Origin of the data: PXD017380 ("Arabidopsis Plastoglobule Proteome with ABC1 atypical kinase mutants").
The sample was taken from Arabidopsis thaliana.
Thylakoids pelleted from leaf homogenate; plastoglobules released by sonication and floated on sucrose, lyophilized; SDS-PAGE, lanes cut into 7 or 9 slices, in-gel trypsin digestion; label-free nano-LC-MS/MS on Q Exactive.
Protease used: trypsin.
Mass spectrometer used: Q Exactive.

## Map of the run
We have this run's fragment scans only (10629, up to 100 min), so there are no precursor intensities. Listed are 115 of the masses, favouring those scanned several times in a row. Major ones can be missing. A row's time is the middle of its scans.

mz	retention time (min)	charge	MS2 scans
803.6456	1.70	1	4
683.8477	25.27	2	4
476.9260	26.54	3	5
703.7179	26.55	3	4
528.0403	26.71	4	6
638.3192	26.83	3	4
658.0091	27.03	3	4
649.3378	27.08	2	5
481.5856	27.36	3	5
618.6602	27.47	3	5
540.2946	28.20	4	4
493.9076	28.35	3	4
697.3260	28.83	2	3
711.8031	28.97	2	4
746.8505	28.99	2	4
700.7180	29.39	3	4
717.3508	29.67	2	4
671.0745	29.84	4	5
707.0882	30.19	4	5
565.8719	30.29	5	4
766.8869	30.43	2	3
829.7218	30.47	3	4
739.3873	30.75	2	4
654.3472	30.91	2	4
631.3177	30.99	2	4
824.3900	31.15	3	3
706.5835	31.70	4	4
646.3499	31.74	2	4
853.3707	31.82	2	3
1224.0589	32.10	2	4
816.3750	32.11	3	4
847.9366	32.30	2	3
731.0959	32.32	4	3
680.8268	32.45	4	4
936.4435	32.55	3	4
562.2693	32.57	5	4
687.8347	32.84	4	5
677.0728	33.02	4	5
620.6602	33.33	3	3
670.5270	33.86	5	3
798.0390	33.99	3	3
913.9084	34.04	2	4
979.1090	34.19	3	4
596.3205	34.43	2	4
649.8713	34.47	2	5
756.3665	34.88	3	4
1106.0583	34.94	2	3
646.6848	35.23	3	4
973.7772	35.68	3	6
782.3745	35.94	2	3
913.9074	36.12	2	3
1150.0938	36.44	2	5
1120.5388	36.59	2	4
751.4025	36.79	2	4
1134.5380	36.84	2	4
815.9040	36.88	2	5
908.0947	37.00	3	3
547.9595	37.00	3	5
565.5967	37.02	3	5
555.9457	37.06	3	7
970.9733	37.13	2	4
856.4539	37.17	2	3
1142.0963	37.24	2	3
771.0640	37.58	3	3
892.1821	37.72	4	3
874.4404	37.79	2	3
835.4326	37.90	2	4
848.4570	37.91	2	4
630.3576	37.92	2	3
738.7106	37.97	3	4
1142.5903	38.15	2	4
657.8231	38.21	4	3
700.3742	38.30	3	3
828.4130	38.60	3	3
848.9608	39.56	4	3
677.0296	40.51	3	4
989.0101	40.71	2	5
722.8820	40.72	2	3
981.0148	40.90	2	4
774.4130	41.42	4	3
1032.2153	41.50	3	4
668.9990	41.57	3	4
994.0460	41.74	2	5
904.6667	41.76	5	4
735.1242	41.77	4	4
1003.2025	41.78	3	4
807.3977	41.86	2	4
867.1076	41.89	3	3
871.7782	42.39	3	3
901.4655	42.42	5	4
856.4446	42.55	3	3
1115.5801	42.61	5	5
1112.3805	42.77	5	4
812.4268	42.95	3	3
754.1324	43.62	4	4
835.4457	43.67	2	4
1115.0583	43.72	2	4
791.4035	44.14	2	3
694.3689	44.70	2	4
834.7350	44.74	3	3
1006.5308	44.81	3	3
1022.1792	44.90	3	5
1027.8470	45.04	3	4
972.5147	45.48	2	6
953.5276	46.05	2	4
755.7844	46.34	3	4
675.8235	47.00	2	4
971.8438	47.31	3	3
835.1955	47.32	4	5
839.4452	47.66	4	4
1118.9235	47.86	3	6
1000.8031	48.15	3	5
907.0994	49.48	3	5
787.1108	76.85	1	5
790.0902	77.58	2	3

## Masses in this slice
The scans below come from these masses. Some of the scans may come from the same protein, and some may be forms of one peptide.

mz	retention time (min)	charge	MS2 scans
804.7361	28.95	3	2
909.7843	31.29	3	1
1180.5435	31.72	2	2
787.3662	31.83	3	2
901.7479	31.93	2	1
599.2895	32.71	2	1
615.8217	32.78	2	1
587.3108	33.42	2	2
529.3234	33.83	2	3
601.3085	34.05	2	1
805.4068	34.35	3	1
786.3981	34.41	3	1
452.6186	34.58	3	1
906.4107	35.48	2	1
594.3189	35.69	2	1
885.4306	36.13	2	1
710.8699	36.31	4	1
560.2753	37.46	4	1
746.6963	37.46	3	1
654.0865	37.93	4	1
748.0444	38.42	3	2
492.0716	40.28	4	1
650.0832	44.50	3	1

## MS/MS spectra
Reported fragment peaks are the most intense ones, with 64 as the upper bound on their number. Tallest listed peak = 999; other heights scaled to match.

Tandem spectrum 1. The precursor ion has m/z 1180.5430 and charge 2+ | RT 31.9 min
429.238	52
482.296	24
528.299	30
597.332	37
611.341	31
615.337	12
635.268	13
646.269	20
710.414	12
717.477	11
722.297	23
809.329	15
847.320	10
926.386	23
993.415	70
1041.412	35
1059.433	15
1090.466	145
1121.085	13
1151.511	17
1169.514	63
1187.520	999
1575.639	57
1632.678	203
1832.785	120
Peptide matches:
- SLVEVSIGGESDPPPSSSGSGGDDK | probable
Assigned peaks: b4 at 429.238, b5 at 528.299, b6-H2O at 597.332, b6 at 615.337, y7 at 635.268, b7-H2O at 710.414, y8 at 722.297, y9 at 809.329, y11 at 993.415, y12 at 1090.466, y13-H2O at 1169.514, y13 at 1187.520, y17 at 1575.639, y18 at 1632.678, y20 at 1832.785

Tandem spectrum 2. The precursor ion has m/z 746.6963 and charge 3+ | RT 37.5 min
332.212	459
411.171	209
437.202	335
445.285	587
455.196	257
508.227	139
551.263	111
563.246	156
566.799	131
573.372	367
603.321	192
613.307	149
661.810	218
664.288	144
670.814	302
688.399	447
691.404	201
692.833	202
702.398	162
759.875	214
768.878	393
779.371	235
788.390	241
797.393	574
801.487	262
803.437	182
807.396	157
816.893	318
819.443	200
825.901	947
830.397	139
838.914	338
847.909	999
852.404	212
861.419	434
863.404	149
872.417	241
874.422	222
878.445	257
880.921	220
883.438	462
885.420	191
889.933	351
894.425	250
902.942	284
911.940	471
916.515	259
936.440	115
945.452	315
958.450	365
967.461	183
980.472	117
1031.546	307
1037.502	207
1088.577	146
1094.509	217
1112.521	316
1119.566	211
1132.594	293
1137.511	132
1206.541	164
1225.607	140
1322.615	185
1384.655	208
Peptide matches:
- ELETAGGPVDLTDDLDKLQGK plus an aluminium ion in place of three protons (+23.958 Da), site not determined | probable
Assigned peaks: y4 at 445.285, y10^2 at 566.799, y5 at 573.372, y6 at 688.399, y12^2 at 692.833, y7 at 801.487, y16-H2O^2 at 838.914, y16^2 at 847.909, y17-H2O^2 at 874.422, y17^2 at 883.438, y8 at 916.515, b18-NH3^2 at 945.452, y9 at 1031.546, b20-H2O^2 at 1037.502, y10 at 1132.594, y12 at 1384.655

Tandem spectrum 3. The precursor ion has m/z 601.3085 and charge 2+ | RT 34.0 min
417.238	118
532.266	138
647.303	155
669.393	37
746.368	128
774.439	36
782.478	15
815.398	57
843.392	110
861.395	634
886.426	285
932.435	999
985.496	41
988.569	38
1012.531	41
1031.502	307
Peptide matches:
- GLVAS(+27.99)VDDLER | probable
Assigned peaks: y3 at 417.238, y4 at 532.266, y5 at 647.303, y6 at 746.368, y7-H2O at 843.392, y7 at 861.395, y8 at 932.435, y9 at 1031.502

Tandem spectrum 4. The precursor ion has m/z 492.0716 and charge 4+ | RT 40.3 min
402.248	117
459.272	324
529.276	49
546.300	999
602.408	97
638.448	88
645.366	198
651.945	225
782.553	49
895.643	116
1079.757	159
Peptide matches:
- QIALLKLKLLSVVSGLNR | possible
Assigned peaks: y3 at 402.248, y4 at 459.272, y5-NH3 at 529.276, y5 at 546.300, b11-H2O^2 at 602.408, y6 at 645.366, b12-H2O^2 at 651.945

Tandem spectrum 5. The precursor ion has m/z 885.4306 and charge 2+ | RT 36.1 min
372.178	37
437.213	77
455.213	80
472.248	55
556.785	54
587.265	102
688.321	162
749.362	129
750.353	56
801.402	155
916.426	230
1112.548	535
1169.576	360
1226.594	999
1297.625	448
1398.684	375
Peptide matches:
- ELETAGGPVDLTDD(-18.01)LDK | unlikely
- ELETAGGPVDLTDDLD(-18.01)K | unlikely
- ELETAGGPVDLTD(-18.01)DLDK | unlikely
Assigned peaks for the first candidate: b3 at 372.178, b4-H2O at 455.213, y4 at 472.248, y10^2 at 556.785, y5 at 587.265, y6 at 688.321, y7 at 801.402, y8 at 916.426, y10 at 1112.548, y11 at 1169.576, y12 at 1226.594, y13 at 1297.625, y14 at 1398.684

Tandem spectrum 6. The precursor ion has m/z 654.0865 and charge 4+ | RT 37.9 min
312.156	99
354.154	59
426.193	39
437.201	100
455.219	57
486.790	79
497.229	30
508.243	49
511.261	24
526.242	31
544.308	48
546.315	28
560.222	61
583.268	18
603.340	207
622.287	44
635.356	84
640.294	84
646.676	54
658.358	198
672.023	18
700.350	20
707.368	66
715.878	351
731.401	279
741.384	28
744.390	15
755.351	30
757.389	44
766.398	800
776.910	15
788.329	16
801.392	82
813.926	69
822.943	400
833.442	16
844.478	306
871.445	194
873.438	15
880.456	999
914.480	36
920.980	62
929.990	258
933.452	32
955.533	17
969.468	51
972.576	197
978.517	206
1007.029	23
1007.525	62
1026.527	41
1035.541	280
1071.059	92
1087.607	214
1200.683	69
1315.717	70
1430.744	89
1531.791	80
Against scan 2, this peptide measures about 375.25 Da heavier. Moved by the same mass, divided by the ion's charge: scan 2's y12^2 to 880.456 (y14^2 here), y16^2 to 1035.541 (y18^2 here), y17^2 to 1071.059 (y19^2 here).
Peptide matches:
- ELETAGGPVDLTDDLDKLQGK(+57.02)WR | likely
Assigned peaks: internal PVD at 312.156, b4-H2O at 455.219, y7^2 at 486.790, y12^3 at 511.261, y8^2 at 544.308, y3 at 546.315, b6-H2O at 583.268, y4 at 603.340, b7-H2O at 640.294, y10^2 at 658.358, y11-NH3^2 at 707.368, y11^2 at 715.878, y5 at 731.401, b8 at 755.351, y12-H2O^2 at 757.389, y12^2 at 766.398, y13-H2O^2 at 813.926, y13^2 at 822.943, y6 at 844.478, y14-H2O^2 at 871.445, y14^2 at 880.456, y15-H2O^2 at 920.980, y15^2 at 929.990, b18-NH3^2 at 933.452, b10 at 969.468, y7 at 972.576, y16^2 at 978.517, y17^2 at 1007.029, y18-H2O^2 at 1026.527, y18^2 at 1035.541, y19^2 at 1071.059, y8 at 1087.607, y9 at 1200.683, y10 at 1315.717, y11 at 1430.744, y12 at 1531.791

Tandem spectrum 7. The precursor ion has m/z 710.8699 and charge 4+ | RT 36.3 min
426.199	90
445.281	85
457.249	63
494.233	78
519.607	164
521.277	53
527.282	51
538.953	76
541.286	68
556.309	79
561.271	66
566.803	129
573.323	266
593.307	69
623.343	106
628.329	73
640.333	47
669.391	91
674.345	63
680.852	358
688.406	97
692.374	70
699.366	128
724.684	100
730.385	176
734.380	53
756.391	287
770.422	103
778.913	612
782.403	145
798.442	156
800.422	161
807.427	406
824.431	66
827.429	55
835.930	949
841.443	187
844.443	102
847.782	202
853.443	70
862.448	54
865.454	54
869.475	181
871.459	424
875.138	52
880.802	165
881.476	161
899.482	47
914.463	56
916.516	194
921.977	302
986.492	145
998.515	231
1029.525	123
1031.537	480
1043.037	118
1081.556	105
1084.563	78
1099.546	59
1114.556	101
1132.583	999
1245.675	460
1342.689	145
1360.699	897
Peptide matches: unidentified

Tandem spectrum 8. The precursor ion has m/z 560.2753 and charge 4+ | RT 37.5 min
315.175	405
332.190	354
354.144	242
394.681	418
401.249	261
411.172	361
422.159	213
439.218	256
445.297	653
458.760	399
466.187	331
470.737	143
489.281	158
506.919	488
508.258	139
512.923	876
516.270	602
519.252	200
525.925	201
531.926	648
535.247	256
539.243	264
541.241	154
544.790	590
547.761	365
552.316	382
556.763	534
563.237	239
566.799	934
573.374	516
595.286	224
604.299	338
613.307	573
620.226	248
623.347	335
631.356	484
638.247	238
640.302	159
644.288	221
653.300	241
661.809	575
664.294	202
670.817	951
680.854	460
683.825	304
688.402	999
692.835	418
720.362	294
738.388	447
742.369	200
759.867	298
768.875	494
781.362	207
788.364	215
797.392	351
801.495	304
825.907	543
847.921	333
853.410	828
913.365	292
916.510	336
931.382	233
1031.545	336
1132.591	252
The same neutral mass as scan 2, in a different charge state and at about the same time. Recurring here: scan 2's y6, y7, y8, y9, y10, y10^2, y12^2 and y16^2.
Peptide matches:
- ELETAGGPVDLTDDLDKLQGK with an aluminium ion in place of three protons (+23.958 Da) (unlocalised) | probable
Assigned peaks: y3 at 332.190, y7^2 at 401.249, y8^2 at 458.760, y9^2 at 516.270, y10^2 at 566.799, y5 at 573.374, y11^2 at 623.347, b7-H2O at 640.302, y12-H2O^2 at 683.825, y6 at 688.402, y12^2 at 692.835, y13^2 at 742.369, y7 at 801.495, y16^2 at 847.921, y8 at 916.510, y9 at 1031.545, y10 at 1132.591

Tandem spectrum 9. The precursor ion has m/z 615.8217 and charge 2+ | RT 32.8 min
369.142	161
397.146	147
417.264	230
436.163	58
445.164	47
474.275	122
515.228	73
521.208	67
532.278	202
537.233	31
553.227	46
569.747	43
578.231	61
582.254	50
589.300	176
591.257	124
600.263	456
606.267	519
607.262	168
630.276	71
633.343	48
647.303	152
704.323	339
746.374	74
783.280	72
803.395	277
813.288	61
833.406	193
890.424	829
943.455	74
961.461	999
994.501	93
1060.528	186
Compared with scan 3, this peptide measures about 29.03 Da heavier. Shifted by that mass: scan 3's y7 to 890.424, y8 to 961.461, y9 to 1060.528.
Peptide matches:
- GLVASVDDLE(+57.02)R | likely
Assigned peaks: y3 at 474.275, y4 at 589.300, y5 at 704.323, y6 at 803.395, y7 at 890.424, y8-H2O at 943.455, y8 at 961.461, y9 at 1060.528

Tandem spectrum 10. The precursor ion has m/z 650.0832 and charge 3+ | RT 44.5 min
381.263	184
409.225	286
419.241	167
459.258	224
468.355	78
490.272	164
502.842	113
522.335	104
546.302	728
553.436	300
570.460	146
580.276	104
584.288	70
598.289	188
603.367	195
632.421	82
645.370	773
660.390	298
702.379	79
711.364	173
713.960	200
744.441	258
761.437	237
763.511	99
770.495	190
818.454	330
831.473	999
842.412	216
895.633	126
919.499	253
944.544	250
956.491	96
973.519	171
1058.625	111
Peptide matches:
- (-17.03)-QIALLKLKLLSVVSGLNR | probable
Assigned peaks: internal LLKL at 468.355, b9^2 at 502.842, b5 at 522.335, y5 at 546.302, b6-H2O at 632.421, y6 at 645.370, y13^2 at 713.960, y7 at 744.441, b7 at 763.511, y14^2 at 770.495, y8 at 831.473, y9 at 944.544

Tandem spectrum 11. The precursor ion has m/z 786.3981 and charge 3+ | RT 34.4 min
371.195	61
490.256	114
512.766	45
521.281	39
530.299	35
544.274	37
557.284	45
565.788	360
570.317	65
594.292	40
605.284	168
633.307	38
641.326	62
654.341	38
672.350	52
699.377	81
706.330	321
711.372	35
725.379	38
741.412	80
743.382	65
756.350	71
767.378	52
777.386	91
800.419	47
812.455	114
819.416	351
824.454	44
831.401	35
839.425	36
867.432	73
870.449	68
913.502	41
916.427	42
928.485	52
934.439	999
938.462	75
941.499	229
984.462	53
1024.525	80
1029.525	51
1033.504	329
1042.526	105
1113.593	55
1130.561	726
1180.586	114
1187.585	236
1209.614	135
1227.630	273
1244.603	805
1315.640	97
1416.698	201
Peptide matches:
- AEVAAKELETAGGPVDLTDDLDK | confident
Assigned peaks: b4 at 371.195, y4 at 490.256, b10-H2O^2 at 512.766, b11^2 at 557.284, y10^2 at 565.788, b6 at 570.317, y11^2 at 594.292, y5 at 605.284, b14-NH3^2 at 654.341, b7 at 699.377, y6 at 706.330, b8 at 812.455, y7 at 819.416, a9 at 913.502, y8-H2O at 916.427, y8 at 934.439, b9 at 941.499, b10-H2O at 1024.525, y20^2 at 1029.525, y9 at 1033.504, b10 at 1042.526, b11 at 1113.593, y10 at 1130.561, y11 at 1187.585, b13-H2O at 1209.614, b13 at 1227.630, y12 at 1244.603, y13 at 1315.640, y14 at 1416.698

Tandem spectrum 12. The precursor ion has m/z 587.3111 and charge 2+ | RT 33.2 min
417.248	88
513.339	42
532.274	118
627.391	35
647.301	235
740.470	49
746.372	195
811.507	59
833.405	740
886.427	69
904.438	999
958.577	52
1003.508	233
Compared with scan 3, the neutral mass is about 27.99 Da lighter. Shared peaks include that scan's y3, y4, y5 and y6. Moved by the same mass: scan 3's y7 to 833.405, y8 to 904.438, y9 to 1003.508.
Peptide matches:
- GLVASVDDLER | confident
Assigned peaks: y3 at 417.248, y4 at 532.274, y5 at 647.301, y6 at 746.372, y7 at 833.405, y8-H2O at 886.427, y8 at 904.438, y9 at 1003.508

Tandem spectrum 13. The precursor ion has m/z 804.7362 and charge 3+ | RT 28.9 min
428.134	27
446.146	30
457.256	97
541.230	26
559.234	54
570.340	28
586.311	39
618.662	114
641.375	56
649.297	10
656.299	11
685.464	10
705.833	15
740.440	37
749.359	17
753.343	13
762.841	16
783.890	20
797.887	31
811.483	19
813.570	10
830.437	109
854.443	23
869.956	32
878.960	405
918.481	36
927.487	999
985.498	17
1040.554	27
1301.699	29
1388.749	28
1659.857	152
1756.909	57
Peptide matches:
- IGGESDPPPSSSGSGGDDKQIALLK | probable
Assigned peaks: b6-H2O at 541.230, b6 at 559.234, b7 at 656.299, y6 at 685.464, b8 at 753.343, y7 at 813.570, y17^2 at 830.437, y18-H2O^2 at 869.956, y18^2 at 878.960, y19-H2O^2 at 918.481, y19^2 at 927.487, y13 at 1301.699, y14 at 1388.749, y17 at 1659.857, y18 at 1756.909

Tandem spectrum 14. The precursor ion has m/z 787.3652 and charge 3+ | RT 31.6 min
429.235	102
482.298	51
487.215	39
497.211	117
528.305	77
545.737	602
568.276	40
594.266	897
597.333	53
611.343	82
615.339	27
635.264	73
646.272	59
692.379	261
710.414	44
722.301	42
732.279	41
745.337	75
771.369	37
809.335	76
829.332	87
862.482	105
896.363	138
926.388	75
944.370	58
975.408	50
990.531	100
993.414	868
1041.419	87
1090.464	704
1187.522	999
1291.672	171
The same neutral mass as scan 1, in a different charge state and at about the same time. Shared peaks include that scan's b5, b6, y7, y8, y9, y11, y12 and y13.
Peptide matches:
- SLVEVSIGGESDPPPSSSGSGGDDK | probable
Assigned peaks: b4 at 429.235, y11^2 at 497.211, b5 at 528.305, y12^2 at 545.737, y13^2 at 594.266, b6-H2O at 597.333, b6 at 615.339, y7 at 635.264, b7-H2O at 710.414, y8 at 722.301, y9 at 809.335, y10 at 896.363, y11-H2O at 975.408, y11 at 993.414, y12 at 1090.464, y13 at 1187.522

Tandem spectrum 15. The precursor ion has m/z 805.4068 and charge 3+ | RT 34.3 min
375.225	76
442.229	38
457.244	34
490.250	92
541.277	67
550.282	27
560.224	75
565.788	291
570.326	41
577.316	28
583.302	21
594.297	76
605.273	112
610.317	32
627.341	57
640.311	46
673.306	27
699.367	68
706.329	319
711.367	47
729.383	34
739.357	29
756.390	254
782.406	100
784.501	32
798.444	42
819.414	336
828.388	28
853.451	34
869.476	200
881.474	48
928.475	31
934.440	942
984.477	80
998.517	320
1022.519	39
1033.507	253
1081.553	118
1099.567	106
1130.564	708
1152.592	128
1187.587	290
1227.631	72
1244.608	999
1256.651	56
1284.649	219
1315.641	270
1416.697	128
Peptide matches:
- AEVAAK(+57.02)ELETAGGPVDLTDDLDK | possible
- AEVAAKE(+57.02)LETAGGPVDLTDDLDK | unlikely
Assigned peaks for the first candidate: y3 at 375.225, b5 at 442.229, internal AAK(+57.02)E at 457.244, y4 at 490.250, b10-H2O^2 at 541.277, b10^2 at 550.282, y10^2 at 565.788, y11^2 at 594.297, y5 at 605.273, b6-NH3 at 610.317, b6 at 627.341, y6 at 706.329, b7-NH3 at 739.357, b7 at 756.390, y7 at 819.414, b8 at 869.476, y8 at 934.440, b9 at 998.517, y19^2 at 1022.519, y9 at 1033.507, b10-H2O at 1081.553, b10 at 1099.567, y10 at 1130.564, b11-H2O at 1152.592, y11 at 1187.587, b12 at 1227.631, y12 at 1244.608, a13 at 1256.651, b13 at 1284.649, y13 at 1315.641, y14 at 1416.697

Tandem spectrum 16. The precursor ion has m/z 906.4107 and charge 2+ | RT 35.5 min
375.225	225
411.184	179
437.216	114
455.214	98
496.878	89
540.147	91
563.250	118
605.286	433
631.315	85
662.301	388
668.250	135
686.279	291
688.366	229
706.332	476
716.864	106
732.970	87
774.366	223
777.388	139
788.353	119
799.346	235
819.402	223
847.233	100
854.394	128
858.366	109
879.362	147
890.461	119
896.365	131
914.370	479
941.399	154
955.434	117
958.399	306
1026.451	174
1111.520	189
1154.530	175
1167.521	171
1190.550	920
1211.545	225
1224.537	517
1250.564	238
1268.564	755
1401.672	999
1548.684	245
Compared with scan 2, this peptide measures about 426.26 Da lighter. Shifted by that mass: that scan's y7 to 375.225 (y3 here), y9 to 605.286 (y5 here), y10 to 706.332 (y6 here), y12 to 958.399 (y8 here).
Peptide matches:
- ELETAGGPVDLTDDLDK with an aluminium ion in place of three protons (+23.958 Da) (unlocalised) | probable
Assigned peaks: y3 at 375.225, b4-H2O at 455.214, y5 at 605.286, y6 at 706.332, y7 at 819.402, y8 at 958.399, y10 at 1154.530, y11 at 1211.545, y12-H2O at 1250.564, y12 at 1268.564

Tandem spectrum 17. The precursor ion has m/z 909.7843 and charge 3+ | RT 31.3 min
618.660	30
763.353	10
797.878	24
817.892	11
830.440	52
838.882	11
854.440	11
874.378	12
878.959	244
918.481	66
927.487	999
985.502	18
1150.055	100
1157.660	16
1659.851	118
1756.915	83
Against scan 13, the neutral mass is about 315.14 Da heavier. The peaks in common include scan 13's y17, y17^2, y18, y18^2 and y19^2. Shifted by that mass: that scan's b6 to 874.378 (b9 here).
Peptide matches:
- EVSIGGESDPPPSSSGSGGDDKQIALLK | possible
Assigned peaks: y17^2 at 830.440, b9 at 874.378, y18^2 at 878.959, y19-H2O^2 at 918.481, y19^2 at 927.487, y24^2 at 1150.055, y11 at 1157.660, y17 at 1659.851, y18 at 1756.915

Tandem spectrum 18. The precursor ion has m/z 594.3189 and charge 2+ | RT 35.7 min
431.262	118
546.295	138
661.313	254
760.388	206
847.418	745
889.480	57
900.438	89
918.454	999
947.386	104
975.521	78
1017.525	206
Relative to scan 12, the neutral mass is about 14.02 Da heavier. Moved by the same mass: that scan's y3 to 431.262, y4 to 546.295, y5 to 661.313, y6 to 760.388, y7 to 847.418.
Peptide matches:
- GLVASVDDLE(+14.02)R | likely
- GLVASVDDLER(+14.02) | unlikely
Assigned peaks for the first candidate: y3 at 431.262, y4 at 546.295, y5 at 661.313, y6 at 760.388, y7 at 847.418, y8-H2O at 900.438, y8 at 918.454, y9 at 1017.525

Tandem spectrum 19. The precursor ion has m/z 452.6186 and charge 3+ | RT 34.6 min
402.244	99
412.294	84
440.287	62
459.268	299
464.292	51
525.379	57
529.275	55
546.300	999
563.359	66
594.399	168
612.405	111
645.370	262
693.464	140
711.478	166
Peptide matches:
- LK(+57.02)LLSVVSGLNR | unlikely
- (+57.02)-LKLLSVVSGLNR | unlikely
Assigned peaks for the first candidate: y3 at 402.244, b3 at 412.294, b8-H2O^2 at 440.287, y4 at 459.268, b4 at 525.379, y5-NH3 at 529.275, y5 at 546.300, b5-H2O at 594.399, b5 at 612.405, y6 at 645.370, b6-H2O at 693.464, b6 at 711.478

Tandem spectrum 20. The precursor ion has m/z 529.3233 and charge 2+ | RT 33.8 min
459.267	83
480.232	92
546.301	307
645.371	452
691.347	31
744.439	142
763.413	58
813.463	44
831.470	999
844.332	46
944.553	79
Against scan 10, the neutral mass is about 890.60 Da lighter. Shared peaks include that scan's y5, y6, y7, y8 and y9.
Peptide matches:
- LLSVVSGLNR | confident
Assigned peaks: y4 at 459.267, y5 at 546.301, y6 at 645.371, y7 at 744.439, y8-H2O at 813.463, y8 at 831.470, y9 at 944.553

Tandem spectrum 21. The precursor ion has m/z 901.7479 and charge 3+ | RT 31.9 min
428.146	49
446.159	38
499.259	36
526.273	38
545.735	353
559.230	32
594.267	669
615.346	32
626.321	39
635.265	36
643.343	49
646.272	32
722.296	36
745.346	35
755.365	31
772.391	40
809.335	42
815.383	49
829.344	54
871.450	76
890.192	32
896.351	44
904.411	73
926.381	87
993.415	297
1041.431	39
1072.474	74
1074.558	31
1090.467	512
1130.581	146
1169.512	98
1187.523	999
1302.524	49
Relative to scan 14, this peptide measures about 343.15 Da heavier. The peaks in common include that scan's y8, y9, y10, y11, y12, y12^2, y13 and y13^2. Moved by the same mass: that scan's b4 to 772.391 (b8 here), b5 to 871.450 (b9 here).
Peptide matches:
- AANSSLVEVSIGGESDPPPSSSGSGGDDK | probable
Assigned peaks: y12^2 at 545.735, y13^2 at 594.267, a7 at 615.346, b7-NH3 at 626.321, y7 at 635.265, b7 at 643.343, y8 at 722.296, b8-NH3 at 755.365, b8 at 772.391, y9 at 809.335, b9 at 871.450, y10 at 896.351, y11 at 993.415, y12-H2O at 1072.474, y12 at 1090.467, y13-H2O at 1169.512, y13 at 1187.523, y14 at 1302.524

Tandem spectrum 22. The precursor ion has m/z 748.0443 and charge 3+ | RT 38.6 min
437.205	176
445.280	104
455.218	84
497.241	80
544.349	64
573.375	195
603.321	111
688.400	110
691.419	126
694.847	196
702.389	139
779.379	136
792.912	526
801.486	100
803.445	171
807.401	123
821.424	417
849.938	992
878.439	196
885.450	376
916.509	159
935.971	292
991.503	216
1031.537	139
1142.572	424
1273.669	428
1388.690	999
Against scan 8, the neutral mass is about 4.04 Da heavier. Recurring here: that scan's y5, y6, y7, y8 and y9. Moved by the same mass, divided by the ion's charge: scan 8's y12^2 to 694.847, y16^2 to 849.938.
Peptide matches:
- ELETAGGPVDLT(+27.99)DDLDKLQGK | probable
Assigned peaks: y4 at 445.280, b4-H2O at 455.218, y5 at 573.375, y6 at 688.400, y12^2 at 694.847, y14^2 at 792.912, y7 at 801.486, y15^2 at 821.424, y16^2 at 849.938, y17^2 at 885.450, y8 at 916.509, y18^2 at 935.971, y19-H2O^2 at 991.503, y9 at 1031.537, y10-H2O at 1142.572, y11 at 1273.669, y12 at 1388.690

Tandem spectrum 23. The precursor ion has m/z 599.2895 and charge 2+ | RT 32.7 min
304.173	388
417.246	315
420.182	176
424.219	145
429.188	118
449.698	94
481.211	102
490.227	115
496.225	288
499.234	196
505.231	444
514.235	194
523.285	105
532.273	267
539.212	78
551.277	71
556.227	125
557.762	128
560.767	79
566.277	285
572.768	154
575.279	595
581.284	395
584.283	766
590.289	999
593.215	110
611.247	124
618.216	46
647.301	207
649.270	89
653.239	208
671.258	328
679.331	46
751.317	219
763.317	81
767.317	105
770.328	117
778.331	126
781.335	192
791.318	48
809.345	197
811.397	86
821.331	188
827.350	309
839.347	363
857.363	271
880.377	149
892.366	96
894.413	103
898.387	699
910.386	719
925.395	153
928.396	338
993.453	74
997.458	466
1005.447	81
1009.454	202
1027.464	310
Against scan 12, the neutral mass is about 23.96 Da heavier. Recurring here: that scan's y3 and y4. Moved by the same mass: that scan's y5 to 671.258, y6 to 770.328, y7 to 857.363, y8 to 928.396, y9 to 1027.464.
Peptide matches:
- GLVASVDDLER + an aluminium ion in place of three protons (+23.958 Da) (site open) | probable
Assigned peaks: y3 at 417.246, y7-H2O^2 at 420.182, y7^2 at 429.188, y9-H2O^2 at 505.231, y9^2 at 514.235, y4 at 532.273, precursor-H2O^2 at 590.289, y5 at 671.258, b8-H2O at 763.317, y6 at 770.328, b8 at 781.335, y7-H2O at 839.347, y7 at 857.363, b9 at 894.413, y8-H2O at 910.386, y8 at 928.396, b10-H2O at 1005.447, y9-H2O at 1009.454, y9 at 1027.464

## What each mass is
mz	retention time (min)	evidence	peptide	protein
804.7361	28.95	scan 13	IGGESDPPPSSSGSGGDDKQIALLK	PAP6
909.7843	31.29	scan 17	EVSIGGESDPPPSSSGSGGDDKQIALLK (uncertain)	PAP6, if the peptide is right
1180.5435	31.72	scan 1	SLVEVSIGGESDPPPSSSGSGGDDK	PAP6
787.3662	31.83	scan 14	SLVEVSIGGESDPPPSSSGSGGDDK	PAP6
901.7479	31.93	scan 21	AANSSLVEVSIGGESDPPPSSSGSGGDDK	PAP6
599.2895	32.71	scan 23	GLVASVDDLER and an aluminium ion in place of three protons (+23.958 Da), position not fixed by the fragments	PAP6
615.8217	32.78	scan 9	GLVASVDDLE(+57.02)R (uncertain)	PAP6, if the peptide is right
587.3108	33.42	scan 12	GLVASVDDLER	PAP6
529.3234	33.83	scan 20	LLSVVSGLNR	PAP6
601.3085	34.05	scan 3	GLVAS(+27.99)VDDLER	PAP6
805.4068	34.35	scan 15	AEVAAK(+57.02)ELETAGGPVDLTDDLDK (only a guess)	PAP6, if the peptide is right
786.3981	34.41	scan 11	AEVAAKELETAGGPVDLTDDLDK	PAP6
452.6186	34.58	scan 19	LK(+57.02)LLSVVSGLNR (only a guess)	PAP6, if the peptide is right
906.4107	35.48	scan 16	ELETAGGPVDLTDDLDK with an aluminium ion in place of three protons (+23.958 Da); the site is not settled	PAP6
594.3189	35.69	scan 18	GLVASVDDLE(+14.02)R (site uncertain)	PAP6
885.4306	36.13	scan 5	ELETAGGPVDLTDD(-18.01)LDK (site uncertain)	PAP6
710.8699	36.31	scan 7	no label	-
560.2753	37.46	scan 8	ELETAGGPVDLTDDLDKLQGK, carrying an aluminium ion in place of three protons (+23.958 Da) at an undetermined site	PAP6
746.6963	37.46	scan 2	ELETAGGPVDLTDDLDKLQGK and an aluminium ion in place of three protons (+23.958 Da), position not fixed by the fragments	PAP6
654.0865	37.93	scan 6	ELETAGGPVDLTDDLDKLQGK(+57.02)WR (uncertain)	PAP6, if the peptide is right
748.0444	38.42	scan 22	ELETAGGPVDLT(+27.99)DDLDKLQGK	PAP6
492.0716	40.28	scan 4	QIALLKLKLLSVVSGLNR (uncertain)	PAP6, if the peptide is right
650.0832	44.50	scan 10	(-17.03)-QIALLKLKLLSVVSGLNR	PAP6

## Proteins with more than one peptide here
- Scans 1, 2, 3, 5, 8, 10, 11, 12, 13, 14, 16, 18, 20, 21, 22 and 23: 9 peptides of Plastid-lipid-associated protein 6, chloroplastic (PAP6, Q9LW57). These scans cover residues 54-138 of its 284 residues. Scans 4, 6, 9, 15, 17 and 19 may belong here too.